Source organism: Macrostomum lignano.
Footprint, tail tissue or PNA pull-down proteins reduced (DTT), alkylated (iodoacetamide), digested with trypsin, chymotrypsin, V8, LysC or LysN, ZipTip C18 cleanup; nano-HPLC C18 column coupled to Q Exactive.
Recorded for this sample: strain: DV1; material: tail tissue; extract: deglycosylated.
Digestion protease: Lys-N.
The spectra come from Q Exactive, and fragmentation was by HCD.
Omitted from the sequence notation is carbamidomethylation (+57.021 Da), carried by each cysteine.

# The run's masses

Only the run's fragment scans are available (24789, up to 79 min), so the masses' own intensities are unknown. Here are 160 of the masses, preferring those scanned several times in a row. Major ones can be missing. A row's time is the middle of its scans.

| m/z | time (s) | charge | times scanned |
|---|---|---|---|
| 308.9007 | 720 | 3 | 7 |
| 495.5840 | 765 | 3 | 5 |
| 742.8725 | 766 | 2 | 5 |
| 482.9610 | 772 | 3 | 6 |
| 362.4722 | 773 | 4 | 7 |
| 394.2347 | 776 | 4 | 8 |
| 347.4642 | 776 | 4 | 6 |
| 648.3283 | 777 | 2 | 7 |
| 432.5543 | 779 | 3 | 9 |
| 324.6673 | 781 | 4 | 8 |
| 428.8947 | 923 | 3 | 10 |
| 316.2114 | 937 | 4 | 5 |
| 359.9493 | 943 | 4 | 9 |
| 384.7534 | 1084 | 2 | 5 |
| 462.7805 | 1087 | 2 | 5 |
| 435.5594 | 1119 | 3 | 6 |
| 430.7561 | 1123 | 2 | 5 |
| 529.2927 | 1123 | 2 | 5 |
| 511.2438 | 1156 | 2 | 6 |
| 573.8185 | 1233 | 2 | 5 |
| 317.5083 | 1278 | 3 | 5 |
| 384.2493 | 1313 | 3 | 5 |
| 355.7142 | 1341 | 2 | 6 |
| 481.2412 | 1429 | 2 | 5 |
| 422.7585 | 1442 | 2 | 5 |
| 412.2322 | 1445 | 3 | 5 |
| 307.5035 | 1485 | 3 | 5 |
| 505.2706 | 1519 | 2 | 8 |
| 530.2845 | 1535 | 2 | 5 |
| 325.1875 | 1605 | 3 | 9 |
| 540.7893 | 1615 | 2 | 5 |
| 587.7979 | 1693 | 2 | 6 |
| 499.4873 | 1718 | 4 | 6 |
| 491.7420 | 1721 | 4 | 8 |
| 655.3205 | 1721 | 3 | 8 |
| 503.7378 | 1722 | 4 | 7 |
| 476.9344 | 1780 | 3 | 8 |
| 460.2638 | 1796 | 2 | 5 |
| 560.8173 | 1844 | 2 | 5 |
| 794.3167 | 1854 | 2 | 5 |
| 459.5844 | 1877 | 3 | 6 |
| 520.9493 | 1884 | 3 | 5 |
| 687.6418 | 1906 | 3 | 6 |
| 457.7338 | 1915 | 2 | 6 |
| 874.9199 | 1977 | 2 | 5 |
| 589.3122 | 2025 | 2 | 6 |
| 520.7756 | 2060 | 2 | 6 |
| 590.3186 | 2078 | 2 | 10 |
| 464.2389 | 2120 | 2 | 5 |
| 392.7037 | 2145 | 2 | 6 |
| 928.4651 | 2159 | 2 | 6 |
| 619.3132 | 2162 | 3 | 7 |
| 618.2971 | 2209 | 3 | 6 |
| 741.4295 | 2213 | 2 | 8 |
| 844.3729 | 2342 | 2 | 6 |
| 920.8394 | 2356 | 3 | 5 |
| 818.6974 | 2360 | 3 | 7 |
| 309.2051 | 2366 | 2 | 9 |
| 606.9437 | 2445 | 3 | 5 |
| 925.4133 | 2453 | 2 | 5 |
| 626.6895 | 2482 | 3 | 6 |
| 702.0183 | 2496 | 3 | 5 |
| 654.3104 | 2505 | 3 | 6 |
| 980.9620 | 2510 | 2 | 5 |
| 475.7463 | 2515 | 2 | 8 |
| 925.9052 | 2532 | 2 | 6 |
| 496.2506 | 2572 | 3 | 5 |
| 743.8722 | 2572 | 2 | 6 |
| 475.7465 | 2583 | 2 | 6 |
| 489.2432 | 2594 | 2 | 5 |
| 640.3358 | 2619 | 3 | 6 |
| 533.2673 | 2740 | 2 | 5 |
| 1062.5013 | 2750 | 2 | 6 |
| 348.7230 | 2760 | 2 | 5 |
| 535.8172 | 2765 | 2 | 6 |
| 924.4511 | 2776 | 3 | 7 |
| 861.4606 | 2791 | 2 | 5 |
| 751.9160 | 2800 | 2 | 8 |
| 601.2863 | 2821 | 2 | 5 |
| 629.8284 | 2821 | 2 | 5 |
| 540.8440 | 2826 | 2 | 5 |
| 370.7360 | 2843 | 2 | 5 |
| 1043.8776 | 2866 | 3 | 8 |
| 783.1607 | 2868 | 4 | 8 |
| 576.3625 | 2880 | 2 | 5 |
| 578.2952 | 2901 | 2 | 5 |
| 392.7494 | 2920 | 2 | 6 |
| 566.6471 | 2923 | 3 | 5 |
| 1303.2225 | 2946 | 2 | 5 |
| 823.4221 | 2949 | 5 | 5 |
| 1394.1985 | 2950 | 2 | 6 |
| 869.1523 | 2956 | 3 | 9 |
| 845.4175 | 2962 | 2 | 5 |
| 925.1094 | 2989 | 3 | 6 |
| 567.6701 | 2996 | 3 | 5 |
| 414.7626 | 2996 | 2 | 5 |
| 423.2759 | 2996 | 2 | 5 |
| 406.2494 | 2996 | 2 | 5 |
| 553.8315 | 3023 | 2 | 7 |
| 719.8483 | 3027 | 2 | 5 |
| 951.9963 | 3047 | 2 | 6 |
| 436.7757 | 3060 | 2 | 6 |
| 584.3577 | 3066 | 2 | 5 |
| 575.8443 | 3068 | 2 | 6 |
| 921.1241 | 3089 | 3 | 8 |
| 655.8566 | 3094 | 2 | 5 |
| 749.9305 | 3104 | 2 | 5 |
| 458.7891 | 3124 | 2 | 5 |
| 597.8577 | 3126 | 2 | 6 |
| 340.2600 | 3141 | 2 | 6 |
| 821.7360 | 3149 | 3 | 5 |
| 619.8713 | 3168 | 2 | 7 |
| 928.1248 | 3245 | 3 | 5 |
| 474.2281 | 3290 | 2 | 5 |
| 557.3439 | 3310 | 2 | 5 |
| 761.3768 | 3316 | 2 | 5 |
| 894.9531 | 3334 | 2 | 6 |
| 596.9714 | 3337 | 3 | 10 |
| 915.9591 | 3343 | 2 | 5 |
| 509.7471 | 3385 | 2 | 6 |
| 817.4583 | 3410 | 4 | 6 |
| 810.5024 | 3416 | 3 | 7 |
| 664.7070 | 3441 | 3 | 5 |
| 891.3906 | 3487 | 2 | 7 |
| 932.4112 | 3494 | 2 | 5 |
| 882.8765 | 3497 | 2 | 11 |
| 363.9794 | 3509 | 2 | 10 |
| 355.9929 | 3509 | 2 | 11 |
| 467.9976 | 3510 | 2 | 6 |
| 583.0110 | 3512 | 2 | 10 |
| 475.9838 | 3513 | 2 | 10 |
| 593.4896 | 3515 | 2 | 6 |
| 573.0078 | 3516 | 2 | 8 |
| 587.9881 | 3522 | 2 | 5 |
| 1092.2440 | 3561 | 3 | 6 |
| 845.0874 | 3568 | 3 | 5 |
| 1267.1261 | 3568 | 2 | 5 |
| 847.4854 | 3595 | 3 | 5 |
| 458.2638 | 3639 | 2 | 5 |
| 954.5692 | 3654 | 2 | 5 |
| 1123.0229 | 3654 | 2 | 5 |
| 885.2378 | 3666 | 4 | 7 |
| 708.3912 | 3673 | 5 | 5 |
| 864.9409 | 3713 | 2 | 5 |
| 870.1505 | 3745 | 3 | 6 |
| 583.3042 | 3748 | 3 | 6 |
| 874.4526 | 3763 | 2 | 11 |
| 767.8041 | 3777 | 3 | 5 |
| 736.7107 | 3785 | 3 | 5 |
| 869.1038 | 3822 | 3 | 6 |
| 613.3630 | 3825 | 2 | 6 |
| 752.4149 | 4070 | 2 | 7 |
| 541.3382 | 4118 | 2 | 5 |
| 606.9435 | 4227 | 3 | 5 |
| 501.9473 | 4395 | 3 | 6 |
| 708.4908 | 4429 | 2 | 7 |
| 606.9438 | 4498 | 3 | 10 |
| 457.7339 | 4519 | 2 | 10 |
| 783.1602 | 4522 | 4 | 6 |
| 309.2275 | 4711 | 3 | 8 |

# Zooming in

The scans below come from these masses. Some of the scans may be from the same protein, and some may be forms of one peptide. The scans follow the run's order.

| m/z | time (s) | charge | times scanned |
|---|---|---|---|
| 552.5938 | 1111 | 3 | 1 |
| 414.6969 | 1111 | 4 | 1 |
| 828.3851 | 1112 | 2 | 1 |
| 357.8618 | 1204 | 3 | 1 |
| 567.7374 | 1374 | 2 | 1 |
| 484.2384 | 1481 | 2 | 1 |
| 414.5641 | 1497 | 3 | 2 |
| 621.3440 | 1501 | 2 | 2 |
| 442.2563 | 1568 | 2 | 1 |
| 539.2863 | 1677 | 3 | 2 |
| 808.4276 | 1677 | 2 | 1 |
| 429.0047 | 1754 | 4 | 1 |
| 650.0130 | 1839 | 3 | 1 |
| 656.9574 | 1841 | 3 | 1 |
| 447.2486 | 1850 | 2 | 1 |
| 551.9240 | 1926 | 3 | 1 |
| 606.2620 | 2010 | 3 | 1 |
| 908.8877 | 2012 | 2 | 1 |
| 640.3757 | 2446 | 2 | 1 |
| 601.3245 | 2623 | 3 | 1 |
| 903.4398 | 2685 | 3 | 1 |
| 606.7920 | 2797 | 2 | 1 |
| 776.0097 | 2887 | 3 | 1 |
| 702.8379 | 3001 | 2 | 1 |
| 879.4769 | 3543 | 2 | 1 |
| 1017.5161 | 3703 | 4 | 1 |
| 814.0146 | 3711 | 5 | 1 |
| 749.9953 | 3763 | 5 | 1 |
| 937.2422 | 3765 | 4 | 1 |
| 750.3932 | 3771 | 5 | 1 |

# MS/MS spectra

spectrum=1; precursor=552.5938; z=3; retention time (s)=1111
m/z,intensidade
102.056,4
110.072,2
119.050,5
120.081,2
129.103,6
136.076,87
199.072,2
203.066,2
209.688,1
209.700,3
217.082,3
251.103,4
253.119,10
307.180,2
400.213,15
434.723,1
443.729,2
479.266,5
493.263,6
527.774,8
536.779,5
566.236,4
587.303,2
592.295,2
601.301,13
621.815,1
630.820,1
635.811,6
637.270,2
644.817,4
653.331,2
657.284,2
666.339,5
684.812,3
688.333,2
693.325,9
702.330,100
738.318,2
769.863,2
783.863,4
Assignments:
ion	m/z
y2	253.12
b5^2	307.18
b7^2	400.21
b8^2	443.73
b9^2	493.26
b10^2	536.78
b11^2	601.30
b12^2	644.82
b13^2	702.33
b14^2	783.86
b8-H2O^2	434.72
b10-H2O^2	527.77
b11-H2O^2	592.30
b12-H2O^2	635.81
b13-H2O^2	693.33
internal SE-H2O	199.07
internal DS	203.07
internal SE	217.08
immonium E	102.06
immonium Y	136.08
Ranked matches:
1) KRGRDADSVSESDYA (confidence 0.99)

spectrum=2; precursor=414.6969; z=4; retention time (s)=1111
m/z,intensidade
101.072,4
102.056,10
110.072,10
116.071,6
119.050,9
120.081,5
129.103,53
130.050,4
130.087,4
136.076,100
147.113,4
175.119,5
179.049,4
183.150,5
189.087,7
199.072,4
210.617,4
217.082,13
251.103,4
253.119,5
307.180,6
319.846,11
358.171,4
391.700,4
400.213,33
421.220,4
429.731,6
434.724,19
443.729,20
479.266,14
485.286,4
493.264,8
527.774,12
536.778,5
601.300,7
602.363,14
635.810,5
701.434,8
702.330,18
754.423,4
The same neutral mass as scan 1, in a different charge state and at about the same time. The peaks in common include scan 1's b5^2, b7^2, b8^2, b9^2, b10^2, b11^2, b13^2 and y2.
Assignments:
ion	m/z
y2	253.12
b5^2	307.18
b7^2	400.21
b8^2	443.73
b9^2	493.26
b10^2	536.78
b11^2	601.30
b13^2	702.33
b7-NH3^2	391.70
b8-H2O^2	434.72
b10-H2O^2	527.77
b12-H2O^2	635.81
internal SE-CO	189.09
internal SE-H2O	199.07
internal SE	217.08
immonium E	102.06
immonium Y	136.08
Ranked matches:
1) KRGRDADSVSESDYA (confidence 0.99)

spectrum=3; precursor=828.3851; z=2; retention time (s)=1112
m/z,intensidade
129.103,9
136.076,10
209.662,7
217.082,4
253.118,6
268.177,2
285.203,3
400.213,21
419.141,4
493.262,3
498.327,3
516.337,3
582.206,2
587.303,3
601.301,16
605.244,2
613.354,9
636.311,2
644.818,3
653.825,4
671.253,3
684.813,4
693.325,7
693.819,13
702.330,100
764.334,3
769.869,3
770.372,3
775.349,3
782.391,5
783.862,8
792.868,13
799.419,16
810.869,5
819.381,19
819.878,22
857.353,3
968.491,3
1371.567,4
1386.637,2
The same neutral mass as scan 2, at another charge and at about the same time. The peaks in common include that scan's b7^2, b9^2, b11^2, b13^2 and y2.
Assignments:
ion	m/z
y2	253.12
y6	671.25
y8	857.35
y13	1371.57
y14^2	764.33
b2	285.20
b4	498.33
b5	613.35
b7	799.42
b7^2	400.21
b9^2	493.26
b11^2	601.30
b12^2	644.82
b13^2	702.33
b14^2	783.86
b2-NH3	268.18
b7-NH3	782.39
b9-NH3	968.49
b13-NH3	1386.64
b13-H2O^2	693.33
b13-NH3^2	693.82
b14-NH3^2	775.35
precursor-H2O^2	819.38
precursor-NH3^2	819.88
internal SE	217.08
internal SESD	419.14
immonium Y	136.08
Ranked matches:
1) KRGRDADSVSESDYA (confidence 0.99)

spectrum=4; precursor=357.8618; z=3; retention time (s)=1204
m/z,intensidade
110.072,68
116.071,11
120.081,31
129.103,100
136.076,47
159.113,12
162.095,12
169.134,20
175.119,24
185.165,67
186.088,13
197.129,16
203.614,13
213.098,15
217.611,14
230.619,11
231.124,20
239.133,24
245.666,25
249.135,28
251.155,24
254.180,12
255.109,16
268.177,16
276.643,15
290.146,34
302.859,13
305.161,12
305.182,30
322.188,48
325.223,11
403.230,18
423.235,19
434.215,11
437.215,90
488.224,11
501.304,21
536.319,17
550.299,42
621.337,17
Assignments:
ion	m/z
y2	322.19
y3	437.22
y4	550.30
y5	621.34
b3^2	162.10
y2-NH3	305.16
b2-NH3	249.14
b4-NH3	434.22
b4-NH3^2	217.61
immonium H	110.07
immonium F	120.08
Ranked matches:
1) KHGQALDRF (confidence 0.99)

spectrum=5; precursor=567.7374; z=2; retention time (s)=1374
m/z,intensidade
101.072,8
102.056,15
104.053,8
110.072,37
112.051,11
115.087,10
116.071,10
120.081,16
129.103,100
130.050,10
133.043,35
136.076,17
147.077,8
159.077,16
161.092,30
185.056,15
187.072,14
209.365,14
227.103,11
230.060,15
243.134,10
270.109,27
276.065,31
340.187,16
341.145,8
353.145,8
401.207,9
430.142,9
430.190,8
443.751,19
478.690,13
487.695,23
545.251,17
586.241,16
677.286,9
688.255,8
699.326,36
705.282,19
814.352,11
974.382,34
Assignments:
ion	m/z
y2	161.09
y5	430.19
b2	276.07
b4	545.25
b5	705.28
b5^2	353.15
b8	974.38
b8^2	487.70
b5-NH3	688.26
b8-H2O^2	478.69
a1	133.04
a5	677.29
internal PGD	270.11
internal PGDA	341.15
internal CPGD	430.14
Ranked matches:
1) CDLRCPGDAA (confidence 0.80)

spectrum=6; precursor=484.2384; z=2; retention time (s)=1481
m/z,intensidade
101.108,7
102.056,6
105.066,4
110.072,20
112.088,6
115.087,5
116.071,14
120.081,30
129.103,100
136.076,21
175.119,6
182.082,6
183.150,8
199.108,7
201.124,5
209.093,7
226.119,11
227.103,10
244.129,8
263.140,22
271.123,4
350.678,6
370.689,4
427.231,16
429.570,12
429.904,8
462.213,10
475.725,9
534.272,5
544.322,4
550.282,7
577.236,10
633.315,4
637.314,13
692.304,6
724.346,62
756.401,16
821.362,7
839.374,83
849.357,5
Assignments:
ion	m/z
y2	263.14
y4	550.28
y5	637.31
y6	724.35
y7	839.37
b2	244.13
y7-H2O	821.36
b2-H2O	226.12
b2-NH3	227.10
a1	101.11
precursor-NH3^2	475.73
internal SSMR	462.21
immonium R-NH3	112.09
immonium F	120.08
Ranked matches:
1) KDSSMRPF (confidence 0.99)

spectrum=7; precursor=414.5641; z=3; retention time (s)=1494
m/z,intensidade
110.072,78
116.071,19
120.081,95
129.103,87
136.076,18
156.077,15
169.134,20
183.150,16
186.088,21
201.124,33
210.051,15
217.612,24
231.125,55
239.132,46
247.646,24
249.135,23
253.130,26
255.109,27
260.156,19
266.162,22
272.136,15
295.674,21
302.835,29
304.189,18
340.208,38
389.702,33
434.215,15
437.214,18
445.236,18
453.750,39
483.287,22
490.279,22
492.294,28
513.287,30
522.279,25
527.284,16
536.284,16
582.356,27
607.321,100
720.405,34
Relative to scan 4, this peptide measures about 170.11 Da heavier. Shifted by that mass: that scan's y2 to 492.29 (y4 here), y3 to 607.32 (y5 here), y4 to 720.41 (y6 here).
Assignments:
ion	m/z
y4	492.29
y5	607.32
y6	720.41
b2	266.16
b5	522.28
b8^2	453.75
b9^2	527.28
b2-NH3	249.14
b4-NH3	434.22
b4-NH3^2	217.61
b5-NH3^2	253.13
b8-NH3^2	445.24
internal GQ	186.09
internal DR	272.14
immonium H	110.07
immonium F	120.08
Ranked matches:
1) KHGQALDRFVA (confidence 0.99)

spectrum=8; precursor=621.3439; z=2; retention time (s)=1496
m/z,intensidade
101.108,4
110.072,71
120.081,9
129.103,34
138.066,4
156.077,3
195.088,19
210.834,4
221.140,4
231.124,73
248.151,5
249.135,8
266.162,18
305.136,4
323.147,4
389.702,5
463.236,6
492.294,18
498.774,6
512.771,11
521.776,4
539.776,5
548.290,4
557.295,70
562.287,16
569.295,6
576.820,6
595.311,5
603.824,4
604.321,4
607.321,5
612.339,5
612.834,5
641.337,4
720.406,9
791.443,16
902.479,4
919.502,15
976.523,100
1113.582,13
Same neutral mass as scan 7, at another charge and at about the same time. Recurring here: scan 7's b2, y4, y5 and y6.
Assignments:
ion	m/z
y4	492.29
y5	607.32
y6	720.41
y7	791.44
y8	919.50
y9	976.52
y10	1113.58
y10^2	557.30
b2	266.16
b10^2	576.82
y8-NH3	902.48
y10-H2O^2	548.29
b2-H2O	248.15
b2-NH3	249.14
a1	101.11
precursor-H2O^2	612.34
precursor-NH3^2	612.83
internal HG	195.09
internal HGQ	323.15
immonium H	110.07
immonium F	120.08
Ranked matches:
1) KHGQALDRFVA (confidence 0.99)

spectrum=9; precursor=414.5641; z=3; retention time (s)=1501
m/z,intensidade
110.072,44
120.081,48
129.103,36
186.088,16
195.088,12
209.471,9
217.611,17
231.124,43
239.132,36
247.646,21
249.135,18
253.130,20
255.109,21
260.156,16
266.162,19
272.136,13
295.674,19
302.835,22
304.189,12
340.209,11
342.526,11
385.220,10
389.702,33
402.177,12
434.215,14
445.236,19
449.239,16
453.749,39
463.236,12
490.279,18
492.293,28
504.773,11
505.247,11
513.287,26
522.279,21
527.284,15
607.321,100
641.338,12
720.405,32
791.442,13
The same precursor as scan 7 and at about the same time. The peaks in common include scan 7's b2, b5, b8^2, b9^2, y4, y5 and y6.
Assignments:
ion	m/z
y4	492.29
y5	607.32
y6	720.41
y7	791.44
b2	266.16
b5	522.28
b8^2	453.75
b9^2	527.28
b2-NH3	249.14
b4-NH3	434.22
b4-NH3^2	217.61
b5-NH3^2	253.13
b8-NH3^2	445.24
internal GQ	186.09
internal HG	195.09
internal DR	272.14
internal LDR	385.22
immonium H	110.07
immonium F	120.08
Ranked matches:
1) KHGQALDRFVA (confidence 0.99)

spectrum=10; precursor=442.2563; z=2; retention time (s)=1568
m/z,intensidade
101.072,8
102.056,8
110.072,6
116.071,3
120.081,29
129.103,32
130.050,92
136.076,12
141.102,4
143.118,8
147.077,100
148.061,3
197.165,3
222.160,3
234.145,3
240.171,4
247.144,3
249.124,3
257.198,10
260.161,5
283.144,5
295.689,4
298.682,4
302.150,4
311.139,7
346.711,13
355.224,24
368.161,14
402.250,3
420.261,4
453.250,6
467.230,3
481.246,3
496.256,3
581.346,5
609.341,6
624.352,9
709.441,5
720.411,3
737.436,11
Assignments:
ion	m/z
y1	147.08
y2	260.16
b2	257.20
b3	420.26
b5	624.35
b6	737.44
y1-NH3	130.05
b2-NH3	240.17
b3-H2O	402.25
b6-NH3	720.41
a6	709.44
internal YF-CO	283.14
internal YF	311.14
internal YFG	368.16
internal YFGI	481.25
internal KYFG	496.26
immonium Q	101.07
immonium F	120.08
immonium Y	136.08
Ranked matches:
1) KKYFGIQ (confidence 0.99)

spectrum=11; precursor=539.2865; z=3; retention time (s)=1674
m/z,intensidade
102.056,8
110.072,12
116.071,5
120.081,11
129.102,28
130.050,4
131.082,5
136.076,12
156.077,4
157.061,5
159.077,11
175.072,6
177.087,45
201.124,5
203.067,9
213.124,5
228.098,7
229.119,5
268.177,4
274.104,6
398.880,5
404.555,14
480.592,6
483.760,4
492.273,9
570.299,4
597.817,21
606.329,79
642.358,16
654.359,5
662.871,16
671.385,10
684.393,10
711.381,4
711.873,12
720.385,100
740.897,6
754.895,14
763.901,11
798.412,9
Assignments:
ion	m/z
y2	177.09
b5	642.36
b8^2	492.27
b10^2	606.33
b11^2	662.87
b12^2	720.39
b13^2	763.90
y2-H2O	159.08
y3-H2O	274.10
b2-NH3	268.18
b8-NH3^2	483.76
b10-NH3^2	597.82
b11-NH3^2	654.36
b12-H2O^2	711.38
b12-NH3^2	711.87
b13-H2O^2	754.90
internal DS-CO	175.07
internal LD-CO	201.12
internal DS	203.07
internal LD	229.12
immonium E	102.06
Ranked matches:
1) KRELDNARLDLDSA (confidence 0.90)

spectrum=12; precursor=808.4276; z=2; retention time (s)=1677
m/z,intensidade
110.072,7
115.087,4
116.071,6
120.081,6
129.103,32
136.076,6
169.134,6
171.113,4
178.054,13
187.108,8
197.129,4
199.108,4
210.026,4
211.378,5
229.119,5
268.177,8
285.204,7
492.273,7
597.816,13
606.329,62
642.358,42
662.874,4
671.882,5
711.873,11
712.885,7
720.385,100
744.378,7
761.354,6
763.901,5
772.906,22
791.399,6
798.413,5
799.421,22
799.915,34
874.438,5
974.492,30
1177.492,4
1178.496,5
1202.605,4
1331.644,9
The same neutral mass as scan 11, in a different charge state and at about the same time. Recurring here: that scan's b5, b8^2, b10^2, b11^2, b12^2 and b13^2.
Assignments:
ion	m/z
y9	974.49
y11	1202.61
y12	1331.64
y13^2	744.38
b2	285.20
b5	642.36
b8^2	492.27
b10^2	606.33
b11^2	662.87
b12^2	720.39
b13^2	763.90
b2-NH3	268.18
b10-NH3^2	597.82
b12-NH3^2	711.87
precursor-H2O^2	799.42
precursor-NH3^2	799.92
internal LD	229.12
Ranked matches:
1) KRELDNARLDLDSA (confidence 0.99)

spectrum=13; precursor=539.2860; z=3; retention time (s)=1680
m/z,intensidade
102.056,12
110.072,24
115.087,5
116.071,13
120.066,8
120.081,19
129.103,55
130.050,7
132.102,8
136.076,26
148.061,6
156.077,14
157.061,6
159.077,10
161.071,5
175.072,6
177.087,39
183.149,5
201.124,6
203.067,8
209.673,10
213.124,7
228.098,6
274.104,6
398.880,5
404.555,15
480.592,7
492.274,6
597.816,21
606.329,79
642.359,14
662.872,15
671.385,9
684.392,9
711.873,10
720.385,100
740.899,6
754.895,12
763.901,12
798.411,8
Same precursor as scan 11 and at about the same time. The peaks in common include scan 11's b5, b8^2, b10^2, b11^2, b12^2, b13^2 and y2.
Assignments:
ion	m/z
y2	177.09
b5	642.36
b8^2	492.27
b10^2	606.33
b11^2	662.87
b12^2	720.39
b13^2	763.90
y2-H2O	159.08
y3-H2O	274.10
b10-NH3^2	597.82
b12-NH3^2	711.87
b13-H2O^2	754.90
internal DS-CO	175.07
internal DS	203.07
immonium E	102.06
Ranked matches:
1) KRELDNARLDLDSA (confidence 0.90)

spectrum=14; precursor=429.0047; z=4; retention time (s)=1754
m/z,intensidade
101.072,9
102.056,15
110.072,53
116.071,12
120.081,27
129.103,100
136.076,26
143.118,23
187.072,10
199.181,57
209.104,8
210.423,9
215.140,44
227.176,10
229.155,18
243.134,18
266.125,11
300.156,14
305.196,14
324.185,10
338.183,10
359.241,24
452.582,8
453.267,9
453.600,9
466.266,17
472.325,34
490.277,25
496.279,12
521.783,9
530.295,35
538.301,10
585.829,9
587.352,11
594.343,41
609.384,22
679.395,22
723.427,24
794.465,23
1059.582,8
Assignments:
ion	m/z
y3	359.24
y4	472.33
y5	609.38
y5^2	305.20
y6	723.43
y7	794.47
y8^2	466.27
y10	1059.58
y10^2	530.30
y11^2	594.34
y13^2	679.40
y13^3	453.27
y14^3	496.28
b2	227.18
y10-NH3^2	521.78
y11-NH3^2	585.83
a2	199.18
internal EG	187.07
internal AH	209.10
internal LE-CO	215.14
internal LE	243.13
internal GAH	266.13
internal LEG	300.16
immonium E	102.06
immonium H	110.07
y13^3 isotope	453.60
Ranked matches:
1) LLEGIKGAHANHLRAL (confidence 0.99)

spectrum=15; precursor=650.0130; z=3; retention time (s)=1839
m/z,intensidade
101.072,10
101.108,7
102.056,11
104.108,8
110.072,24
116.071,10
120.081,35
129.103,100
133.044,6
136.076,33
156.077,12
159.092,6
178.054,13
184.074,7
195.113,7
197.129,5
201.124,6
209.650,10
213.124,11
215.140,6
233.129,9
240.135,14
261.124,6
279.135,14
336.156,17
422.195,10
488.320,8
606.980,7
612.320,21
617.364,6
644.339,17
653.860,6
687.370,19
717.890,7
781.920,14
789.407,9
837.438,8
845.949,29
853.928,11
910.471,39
Assignments:
ion	m/z
y4	488.32
y5	617.36
y10^2	653.86
y11^2	717.89
y12^2	781.92
y13^2	845.95
y14^2	910.47
y13-NH3^2	837.44
b2-H2O	240.14
a1	101.11
precursor-NH3^3	644.34
immonium Q	101.07
immonium E	102.06
immonium Y	136.08
Ranked matches:
1) KEQQQYERQLEVTRL (confidence 0.99)

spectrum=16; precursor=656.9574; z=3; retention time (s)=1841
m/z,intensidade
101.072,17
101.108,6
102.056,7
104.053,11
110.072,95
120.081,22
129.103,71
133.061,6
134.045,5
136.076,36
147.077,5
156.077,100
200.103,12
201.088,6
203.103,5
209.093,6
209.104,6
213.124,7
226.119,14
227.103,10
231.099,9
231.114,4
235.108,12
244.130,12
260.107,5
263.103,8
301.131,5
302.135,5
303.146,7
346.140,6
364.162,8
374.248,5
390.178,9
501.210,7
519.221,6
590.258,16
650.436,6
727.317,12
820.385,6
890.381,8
Assignments:
ion	m/z
y1	156.08
y2	303.15
y3	390.18
y4	519.22
y5	590.26
y6	727.32
y6^2	364.16
y7	890.38
b2	244.13
b7	820.39
y4-H2O	501.21
b2-H2O	226.12
b2-NH3	227.10
a1	101.11
internal AQ	200.10
internal EA	201.09
internal TE-CO	203.10
internal HA	209.10
internal TE	231.10
internal SF	235.11
internal QM	260.11
internal DF	263.10
internal YH	301.13
internal TEA	302.14
immonium Q	101.07
immonium E	102.06
immonium M	104.05
immonium H	110.07
immonium F	120.08
immonium Y	136.08
Ranked matches:
1) KDFTEAQMQYHAESFH (confidence 0.99)

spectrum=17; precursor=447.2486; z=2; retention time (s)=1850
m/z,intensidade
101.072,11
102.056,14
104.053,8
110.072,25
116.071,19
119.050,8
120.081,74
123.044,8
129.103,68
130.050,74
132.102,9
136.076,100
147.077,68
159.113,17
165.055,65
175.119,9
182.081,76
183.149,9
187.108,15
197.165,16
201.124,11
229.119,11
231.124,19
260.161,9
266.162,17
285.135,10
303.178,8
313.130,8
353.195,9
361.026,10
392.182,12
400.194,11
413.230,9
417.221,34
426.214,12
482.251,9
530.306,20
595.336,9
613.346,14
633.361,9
Assignments:
ion	m/z
y1	182.08
b2	266.16
b3	413.23
b5	613.35
b5-H2O	595.34
immonium H	110.07
immonium F	120.08
immonium Y	136.08
Ranked matches:
1) KHFLSVY (confidence 0.80)

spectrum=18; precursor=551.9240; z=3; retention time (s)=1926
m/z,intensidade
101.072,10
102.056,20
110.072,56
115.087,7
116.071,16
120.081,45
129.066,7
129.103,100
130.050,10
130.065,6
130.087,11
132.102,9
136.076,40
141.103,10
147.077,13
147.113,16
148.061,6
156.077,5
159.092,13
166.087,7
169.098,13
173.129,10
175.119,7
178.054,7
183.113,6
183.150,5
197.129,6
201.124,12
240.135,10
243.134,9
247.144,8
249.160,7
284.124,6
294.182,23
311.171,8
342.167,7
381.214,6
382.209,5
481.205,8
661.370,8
Assignments:
ion	m/z
y1	147.11
y2	294.18
y1-H2O	129.10
y1-NH3	130.09
immonium E	102.06
immonium H	110.07
immonium F	120.08
immonium Y	136.08
immonium W	159.09
Ranked matches:
1) KYLAEHDDWSDFK (confidence 0.60)
2) TVSCDSRPDGWVFK (confidence 0.20)
Different peptides fit this precursor.

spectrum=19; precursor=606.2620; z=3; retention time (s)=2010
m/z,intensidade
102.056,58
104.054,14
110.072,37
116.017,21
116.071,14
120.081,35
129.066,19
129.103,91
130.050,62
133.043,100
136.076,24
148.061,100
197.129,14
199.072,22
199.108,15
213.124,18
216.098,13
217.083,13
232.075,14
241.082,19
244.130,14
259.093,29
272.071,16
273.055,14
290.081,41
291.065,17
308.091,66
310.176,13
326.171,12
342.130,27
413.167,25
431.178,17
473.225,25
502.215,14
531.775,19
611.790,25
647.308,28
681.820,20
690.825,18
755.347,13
Assignments:
ion	m/z
y1	148.06
y2	308.09
b2	244.13
b9^2	531.78
b10^2	611.79
b11^2	647.31
b12^2	690.83
b13^2	755.35
y1-H2O	130.05
y2-H2O	290.08
b12-H2O^2	681.82
immonium E	102.06
immonium M	104.05
immonium F	120.08
immonium C(cam)	133.04
Ranked matches:
1) KDSSMRPFLCASECE (confidence 0.99)

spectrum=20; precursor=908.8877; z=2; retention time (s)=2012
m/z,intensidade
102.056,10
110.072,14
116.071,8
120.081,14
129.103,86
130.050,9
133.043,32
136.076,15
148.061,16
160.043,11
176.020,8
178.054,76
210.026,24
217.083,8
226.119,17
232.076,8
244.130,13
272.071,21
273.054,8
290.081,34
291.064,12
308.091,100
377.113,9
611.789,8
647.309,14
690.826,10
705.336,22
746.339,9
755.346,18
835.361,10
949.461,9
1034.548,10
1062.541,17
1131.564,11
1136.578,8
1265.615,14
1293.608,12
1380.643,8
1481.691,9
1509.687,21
The same neutral mass as scan 19, in a different charge state and at about the same time. The peaks in common include scan 19's b2, b10^2, b11^2, b12^2, b13^2, y1 and y2.
Assignments:
ion	m/z
y1	148.06
y2	308.09
b2	244.13
b6	705.34
b8	949.46
b9	1062.54
b10^2	611.79
b11	1293.61
b11^2	647.31
b12	1380.64
b12^2	690.83
b13	1509.69
b13^2	755.35
b14^2	835.36
y1-H2O	130.05
y2-H2O	290.08
b2-H2O	226.12
b13-H2O^2	746.34
a9	1034.55
a11	1265.62
a13	1481.69
internal SE	217.08
internal CA	232.08
internal SEC	377.11
immonium E	102.06
immonium F	120.08
immonium C(cam)	133.04
Ranked matches:
1) KDSSMRPFLCASECE (confidence 0.99)

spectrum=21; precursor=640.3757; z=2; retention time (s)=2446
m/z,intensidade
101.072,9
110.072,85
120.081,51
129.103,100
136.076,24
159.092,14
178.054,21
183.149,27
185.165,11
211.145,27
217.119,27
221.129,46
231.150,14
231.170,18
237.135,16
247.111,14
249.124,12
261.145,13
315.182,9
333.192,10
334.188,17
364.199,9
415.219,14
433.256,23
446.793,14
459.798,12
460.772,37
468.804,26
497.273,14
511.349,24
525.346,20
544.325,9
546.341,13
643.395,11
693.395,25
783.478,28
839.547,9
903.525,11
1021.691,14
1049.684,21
Assignments:
ion	m/z
y2	261.15
y4	497.27
y6	693.40
y8	903.53
b7	783.48
b8^2	460.77
internal PVH	334.19
internal PVHV	433.26
internal PIPVH	544.33
internal PVHVL	546.34
internal PIPVHV	643.40
immonium H	110.07
immonium F	120.08
Ranked matches:
1) KTFPIPVHVLE (confidence 0.99)

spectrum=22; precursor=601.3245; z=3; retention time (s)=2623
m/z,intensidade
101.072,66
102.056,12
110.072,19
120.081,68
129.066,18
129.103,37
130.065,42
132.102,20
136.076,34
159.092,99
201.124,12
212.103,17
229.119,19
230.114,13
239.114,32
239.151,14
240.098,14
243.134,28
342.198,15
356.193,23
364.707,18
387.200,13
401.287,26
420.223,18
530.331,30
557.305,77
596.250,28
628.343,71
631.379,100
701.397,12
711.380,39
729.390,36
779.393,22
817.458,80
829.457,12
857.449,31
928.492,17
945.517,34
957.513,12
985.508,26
Assignments:
ion	m/z
y1	132.10
y3	401.29
y4	530.33
y5	631.38
y6	817.46
y7	945.52
b5	557.31
b6	628.34
b7	729.39
b8	857.45
b9	985.51
b13^2	779.39
y7-NH3	928.49
b2-NH3	239.15
b7-H2O	711.38
b7-H2O^2	356.19
b8-H2O^2	420.22
a7	701.40
a8	829.46
a9	957.51
internal TQ-H2O	212.10
internal TQ	230.11
internal TER	387.20
immonium Q	101.07
immonium E	102.06
immonium W	159.09
Ranked matches:
1) VRVSDATQQWTERIL (confidence 0.99)

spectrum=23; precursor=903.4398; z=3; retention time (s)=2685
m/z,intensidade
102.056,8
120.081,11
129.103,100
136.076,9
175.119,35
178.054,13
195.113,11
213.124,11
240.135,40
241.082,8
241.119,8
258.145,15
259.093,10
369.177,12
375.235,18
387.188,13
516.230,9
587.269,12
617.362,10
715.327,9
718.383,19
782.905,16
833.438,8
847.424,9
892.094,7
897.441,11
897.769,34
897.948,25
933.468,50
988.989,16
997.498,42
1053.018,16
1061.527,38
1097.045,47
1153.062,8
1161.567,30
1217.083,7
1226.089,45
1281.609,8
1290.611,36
Assignments:
ion	m/z
y1	175.12
y3	375.24
y5	617.36
y7	833.44
y12^2	718.38
y13^2	782.91
y14^2	847.42
y15^2	897.95
y16^2	933.47
y17^2	997.50
y18^2	1061.53
y19^2	1097.05
y20^2	1161.57
y21^2	1226.09
y22^2	1290.61
b2	258.15
b3	387.19
b4	516.23
b5	587.27
b6	715.33
y17-NH3^2	988.99
y18-NH3^2	1053.02
y20-NH3^2	1153.06
y21-H2O^2	1217.08
y22-H2O^2	1281.61
b2-H2O	240.14
b2-NH3	241.12
b3-H2O	369.18
precursor-H2O^3	897.44
precursor-NH3^3	897.77
internal EE-H2O	241.08
internal EE	259.09
immonium E	102.06
Ranked matches:
1) KEEEAQQATEELTTMRSELETVR (confidence 0.99)

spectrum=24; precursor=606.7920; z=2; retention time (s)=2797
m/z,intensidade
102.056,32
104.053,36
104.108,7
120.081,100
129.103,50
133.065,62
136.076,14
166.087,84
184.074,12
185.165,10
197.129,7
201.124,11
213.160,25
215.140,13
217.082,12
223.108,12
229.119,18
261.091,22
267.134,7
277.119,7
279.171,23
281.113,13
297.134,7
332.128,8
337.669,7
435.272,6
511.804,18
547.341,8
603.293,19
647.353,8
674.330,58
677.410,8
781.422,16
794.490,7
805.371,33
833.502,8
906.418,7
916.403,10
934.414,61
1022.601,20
Assignments:
ion	m/z
y1	166.09
y2	279.17
b6	603.29
b7	674.33
b7^2	337.67
b8	805.37
b9	934.41
b9-H2O	916.40
a9	906.42
internal SI	201.12
internal ME	261.09
internal AME	332.13
immonium E	102.06
immonium M	104.05
immonium F	120.08
Ranked matches:
1) KCGGSIAMEIF (confidence 0.99)

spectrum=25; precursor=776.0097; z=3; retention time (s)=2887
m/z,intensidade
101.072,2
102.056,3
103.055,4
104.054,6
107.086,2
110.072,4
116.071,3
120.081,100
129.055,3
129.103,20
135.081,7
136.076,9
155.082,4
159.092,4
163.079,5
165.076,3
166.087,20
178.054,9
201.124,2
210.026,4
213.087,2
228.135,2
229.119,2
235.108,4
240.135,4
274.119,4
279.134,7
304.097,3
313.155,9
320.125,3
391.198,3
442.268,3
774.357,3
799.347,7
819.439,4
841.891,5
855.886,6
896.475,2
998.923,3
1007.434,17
Assignments:
ion	m/z
y1	166.09
y2	313.16
b13^2	799.35
b14^2	855.89
b17^2	1007.43
b2-H2O	240.14
b17-NH3^2	998.92
internal NL	228.14
internal MGD	304.10
internal GDF	320.13
immonium Q	101.07
immonium E	102.06
immonium M	104.05
immonium F	120.08
immonium Y	136.08
Ranked matches:
1) KESCYCGNQIRSNLMGDFF (confidence 0.60)

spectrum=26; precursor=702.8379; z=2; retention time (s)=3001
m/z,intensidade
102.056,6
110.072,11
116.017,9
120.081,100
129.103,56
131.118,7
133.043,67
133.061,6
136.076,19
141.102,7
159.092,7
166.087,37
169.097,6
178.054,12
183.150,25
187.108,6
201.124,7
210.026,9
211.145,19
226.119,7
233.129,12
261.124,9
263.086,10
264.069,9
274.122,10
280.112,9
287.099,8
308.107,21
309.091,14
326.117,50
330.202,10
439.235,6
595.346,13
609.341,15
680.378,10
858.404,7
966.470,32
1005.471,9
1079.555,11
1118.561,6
Assignments:
ion	m/z
y1	166.09
y2	326.12
b3	439.24
b5	609.34
b6	680.38
b9	966.47
b10	1079.56
y2-H2O	308.11
internal LC	274.12
internal NGD	287.10
immonium F	120.08
immonium C(cam)	133.04
immonium Y	136.08
Ranked matches:
1) KYFGLANGDLCF (confidence 0.99)

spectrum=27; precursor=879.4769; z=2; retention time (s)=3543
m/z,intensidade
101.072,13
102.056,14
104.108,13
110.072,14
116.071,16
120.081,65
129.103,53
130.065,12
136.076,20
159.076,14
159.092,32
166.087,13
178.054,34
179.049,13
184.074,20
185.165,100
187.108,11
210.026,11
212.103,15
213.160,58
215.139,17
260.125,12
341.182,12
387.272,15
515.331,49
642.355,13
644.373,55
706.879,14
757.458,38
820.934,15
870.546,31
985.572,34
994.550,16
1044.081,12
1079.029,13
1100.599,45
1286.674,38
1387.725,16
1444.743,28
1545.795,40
Assignments:
ion	m/z
y3	387.27
y5	515.33
y6	644.37
y7	757.46
y8	870.55
y9	985.57
y10	1100.60
y11	1286.67
y12	1387.73
y13	1444.74
y14	1545.80
b2	213.16
y15-H2O^2	820.93
a2	185.17
internal TG	159.08
internal IT	215.14
internal TGT	260.13
immonium E	102.06
immonium W	159.09
Ranked matches:
1) VITGTWDDLIEGARVL (confidence 0.99)

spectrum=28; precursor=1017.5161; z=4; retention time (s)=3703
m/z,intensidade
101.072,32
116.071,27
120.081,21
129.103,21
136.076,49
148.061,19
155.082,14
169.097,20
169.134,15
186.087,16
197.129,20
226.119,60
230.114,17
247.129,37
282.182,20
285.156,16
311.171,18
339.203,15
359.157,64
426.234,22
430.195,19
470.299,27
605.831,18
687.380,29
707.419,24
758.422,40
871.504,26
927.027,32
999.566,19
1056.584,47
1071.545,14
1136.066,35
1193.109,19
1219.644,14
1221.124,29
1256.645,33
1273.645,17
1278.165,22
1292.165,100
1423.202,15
Assignments:
ion	m/z
y1	148.06
y2	247.13
y6	687.38
y7	758.42
y8	871.50
y10	999.57
y11	1056.58
y12	1219.64
b10^2	605.83
b20^2	1071.55
b21^2	1136.07
b23^2	1221.12
b27^2	1423.20
internal GGA	186.09
internal TAG	230.11
internal VGQ	285.16
immonium Q	101.07
immonium Y	136.08
Ranked matches:
1) KRDRLSPLEDLGCVMATAGAELGSTTDYGGALARVGQVE isolated at M+3 (confidence 0.90)

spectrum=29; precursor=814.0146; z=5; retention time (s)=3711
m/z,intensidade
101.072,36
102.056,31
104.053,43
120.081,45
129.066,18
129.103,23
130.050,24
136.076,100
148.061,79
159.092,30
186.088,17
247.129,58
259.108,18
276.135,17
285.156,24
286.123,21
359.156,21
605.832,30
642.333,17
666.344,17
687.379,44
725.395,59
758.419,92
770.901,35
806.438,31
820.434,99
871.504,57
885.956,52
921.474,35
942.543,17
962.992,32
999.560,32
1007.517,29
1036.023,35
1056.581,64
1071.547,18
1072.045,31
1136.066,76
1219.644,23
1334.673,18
Assignments:
ion	m/z
y1	148.06
y2	247.13
y6	687.38
y7	758.42
y8	871.50
y9	942.54
y10	999.56
y11	1056.58
y12	1219.64
y13	1334.67
b10^2	605.83
b13^2	770.90
b14^2	820.43
b15^2	885.96
b16^2	921.47
b18^2	1007.52
b19^2	1036.02
b20^2	1071.55
b21^2	1136.07
y1-H2O	130.05
b17-H2O^2	962.99
internal AG	129.07
internal GQ	186.09
internal VGQ	285.16
immonium Q	101.07
immonium E	102.06
immonium M	104.05
immonium Y	136.08
b20^2 isotope	1072.05
Ranked matches:
1) KRDRLSPLEDLGCVMATAGAELGSTTDYGGALARVGQVE isolated at M+2 (confidence 0.99)

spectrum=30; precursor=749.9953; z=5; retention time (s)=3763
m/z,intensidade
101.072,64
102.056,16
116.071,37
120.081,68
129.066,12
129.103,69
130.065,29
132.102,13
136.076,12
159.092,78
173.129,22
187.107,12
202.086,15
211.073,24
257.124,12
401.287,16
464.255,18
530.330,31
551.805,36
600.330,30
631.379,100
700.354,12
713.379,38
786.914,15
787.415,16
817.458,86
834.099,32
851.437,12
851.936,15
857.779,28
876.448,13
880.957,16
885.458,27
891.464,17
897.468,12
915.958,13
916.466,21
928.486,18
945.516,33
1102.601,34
Assignments:
ion	m/z
y1	132.10
y3	401.29
y4	530.33
y5	631.38
y6	817.46
y7	945.52
b10	1102.60
b10^2	551.81
b11^2	600.33
b13^2	713.38
b14^2	786.91
b15^2	851.44
b16^2	915.96
b22^3	834.10
b23^3	857.78
b24^3	891.46
y7-NH3	928.49
y7-H2O^2	464.26
internal VS	187.11
internal QQ	257.12
immonium Q	101.07
immonium E	102.06
immonium F	120.08
immonium W	159.09
b14^2 isotope	787.42
b15^2 isotope	851.94
b16^2 isotope	916.47
Ranked matches:
1) KLGQAERTAFPPEFEELVRVSDATQQWTERIL isolated at M+1 (confidence 0.99)

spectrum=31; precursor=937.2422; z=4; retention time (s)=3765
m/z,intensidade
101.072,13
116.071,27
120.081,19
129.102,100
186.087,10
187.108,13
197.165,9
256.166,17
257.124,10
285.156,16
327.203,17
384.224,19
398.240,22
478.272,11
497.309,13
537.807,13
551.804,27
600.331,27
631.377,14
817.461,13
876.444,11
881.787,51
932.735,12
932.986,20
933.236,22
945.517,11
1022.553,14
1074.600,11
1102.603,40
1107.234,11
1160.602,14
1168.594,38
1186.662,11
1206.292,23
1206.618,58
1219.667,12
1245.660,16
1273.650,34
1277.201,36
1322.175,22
Assignments:
ion	m/z
y5	631.38
y6	817.46
y7	945.52
y10	1245.66
y17^2	1022.55
y19^2	1160.60
y21^2	1273.65
y22^2	1322.18
y22^3	881.79
y30^3	1168.59
y31^3	1206.29
b9^2	478.27
b10	1102.60
b10^2	551.80
b11^2	600.33
a10	1074.60
precursor-NH3^4	932.74
internal GQ	186.09
internal VS	187.11
internal QQ	257.12
immonium Q	101.07
immonium F	120.08
precursor-NH3^4 isotope	932.99
precursor-NH3^4 2nd isotope	933.24
y31^3 isotope	1206.62
Ranked matches:
1) KLGQAERTAFPPEFEELVRVSDATQQWTERIL isolated at M+1 (confidence 0.90)

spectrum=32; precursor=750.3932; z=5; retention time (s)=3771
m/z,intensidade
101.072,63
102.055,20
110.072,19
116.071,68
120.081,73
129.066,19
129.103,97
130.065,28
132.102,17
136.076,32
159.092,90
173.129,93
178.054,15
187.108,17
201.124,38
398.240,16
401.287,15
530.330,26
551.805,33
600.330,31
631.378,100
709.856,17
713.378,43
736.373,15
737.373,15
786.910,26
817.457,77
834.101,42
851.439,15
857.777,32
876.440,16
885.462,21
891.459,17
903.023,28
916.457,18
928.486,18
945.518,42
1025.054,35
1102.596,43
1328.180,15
Assignments:
ion	m/z
y1	132.10
y3	401.29
y4	530.33
y5	631.38
y6	817.46
y7	945.52
b10	1102.60
b10^2	551.81
b11^2	600.33
b13^2	713.38
b14^2	786.91
b15^2	851.44
b22^3	834.10
b23^3	857.78
b24^3	891.46
y7-NH3	928.49
b24-NH3^2	1328.18
internal VS	187.11
immonium Q	101.07
immonium E	102.06
immonium F	120.08
immonium W	159.09
Ranked matches:
1) KLGQAERTAFPPEFEELVRVSDATQ[+0.9840]QWTERIL isolated at M+2 (confidence 0.65)
2) KLGQAERTAFPPEFEELVRVSDATQQWTERIL isolated at M+3 (confidence 0.20)
Either deamidation, or the instrument picked a heavier isotope.

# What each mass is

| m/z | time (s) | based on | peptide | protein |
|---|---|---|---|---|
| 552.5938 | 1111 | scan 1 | KRGRDADSVSESDYA | BAR domain-containing protein (A0A1I8H145) |
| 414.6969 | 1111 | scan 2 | KRGRDADSVSESDYA | BAR domain-containing protein (A0A1I8H145) |
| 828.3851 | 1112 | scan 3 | KRGRDADSVSESDYA | BAR domain-containing protein (A0A1I8H145) |
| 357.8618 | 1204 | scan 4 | KHGQALDRF | WSC domain-containing protein (A0A267GHV5) |
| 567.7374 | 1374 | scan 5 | CDLRCPGDAA (uncertain) | WSC domain-containing protein (A0A267GHV5), if the peptide is right |
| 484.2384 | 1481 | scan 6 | KDSSMRPF | WSC domain-containing protein (A0A267GHV5) |
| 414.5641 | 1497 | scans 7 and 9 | KHGQALDRFVA | WSC domain-containing protein (A0A267GHV5) |
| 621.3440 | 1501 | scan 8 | KHGQALDRFVA | WSC domain-containing protein (A0A267GHV5) |
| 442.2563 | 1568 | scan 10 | KKYFGIQ | WSC domain-containing protein (A0A267GHV5) |
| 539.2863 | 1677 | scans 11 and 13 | KRELDNARLDLDSA | BAR domain-containing protein (A0A1I8H145) |
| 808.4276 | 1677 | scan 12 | KRELDNARLDLDSA | BAR domain-containing protein (A0A1I8H145) |
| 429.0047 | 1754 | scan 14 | LLEGIKGAHANHLRAL | BAR domain-containing protein (A0A1I8H145) |
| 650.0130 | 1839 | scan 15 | KEQQQYERQLEVTRL | BAR domain-containing protein (A0A1I8H145) |
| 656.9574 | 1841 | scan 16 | KDFTEAQMQYHAESFH | BAR domain-containing protein (A0A1I8H145) |
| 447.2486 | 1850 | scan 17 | KHFLSVY (uncertain) | WSC domain-containing protein (A0A267GHV5), if the peptide is right |
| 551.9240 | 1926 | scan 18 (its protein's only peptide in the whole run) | KYLAEHDDWSDFK (uncertain) | Uncharacterized protein (A0A267FN85), if the peptide is right (rests on one peptide) |
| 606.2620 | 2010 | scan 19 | KDSSMRPFLCASECE | WSC domain-containing protein (A0A267GHV5) |
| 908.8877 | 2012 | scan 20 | KDSSMRPFLCASECE | WSC domain-containing protein (A0A267GHV5) |
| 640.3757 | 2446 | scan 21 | KTFPIPVHVLE | FERM domain-containing protein (A0A1I8GCG6) |
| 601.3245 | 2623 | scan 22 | VRVSDATQQWTERIL | BAR domain-containing protein (A0A1I8H145) |
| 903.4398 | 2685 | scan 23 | KEEEAQQATEELTTMRSELETVR | FERM domain-containing protein (A0A1I8GCG6) |
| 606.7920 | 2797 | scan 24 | KCGGSIAMEIF | WSC domain-containing protein (A0A267GHV5) |
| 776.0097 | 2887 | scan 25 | KESCYCGNQIRSNLMGDFF (uncertain) | WSC domain-containing protein (A0A267GHV5), if the peptide is right |
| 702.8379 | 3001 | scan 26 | KYFGLANGDLCF | WSC domain-containing protein (A0A267GHV5) |
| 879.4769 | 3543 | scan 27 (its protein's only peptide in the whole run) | VITGTWDDLIEGARVL | Oxysterol-binding protein (A0A1I8GRA1) (rests on one peptide) |
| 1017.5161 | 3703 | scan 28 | KRDRLSPLEDLGCVMATAGAELGSTTDYGGALARVGQVE isolated at M+3 | BAR domain-containing protein (A0A1I8H145) |
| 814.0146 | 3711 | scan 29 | KRDRLSPLEDLGCVMATAGAELGSTTDYGGALARVGQVE isolated at M+2 | BAR domain-containing protein (A0A1I8H145) |
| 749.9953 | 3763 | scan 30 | KLGQAERTAFPPEFEELVRVSDATQQWTERIL isolated at M+1 | BAR domain-containing protein (A0A1I8H145) |
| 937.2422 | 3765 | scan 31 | KLGQAERTAFPPEFEELVRVSDATQQWTERIL isolated at M+1 | BAR domain-containing protein (A0A1I8H145) |
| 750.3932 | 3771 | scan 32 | KLGQAERTAFPPEFEELVRVSDATQ[+0.9840]QWTERIL isolated at M+2 (uncertain) | BAR domain-containing protein (A0A1I8H145) |

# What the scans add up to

- Scans 1, 2, 3, 11, 12, 13, 14, 15, 16, 22, 28, 29, 30, 31 and 32: 8 peptides of BAR domain-containing protein (A0A1I8H145). These scans cover residues 24-55, 82-120, 157-170 and 175-236 of its 248 residues.
- Scans 4, 6, 7, 8, 9, 10, 19, 20, 24 and 26: 7 peptides of WSC domain-containing protein (BOX15_Mlig001771g1, A0A267GHV5). These scans cover residues 37-62, 66-72, 166-177 and 206-216 of its 223 residues. Scans 5, 17 and 25 may belong here too.
- Scans 21 and 23: 2 peptides of FERM domain-containing protein (A0A1I8GCG6). These scans cover residues 151-161 and 426-448 of its 884 residues.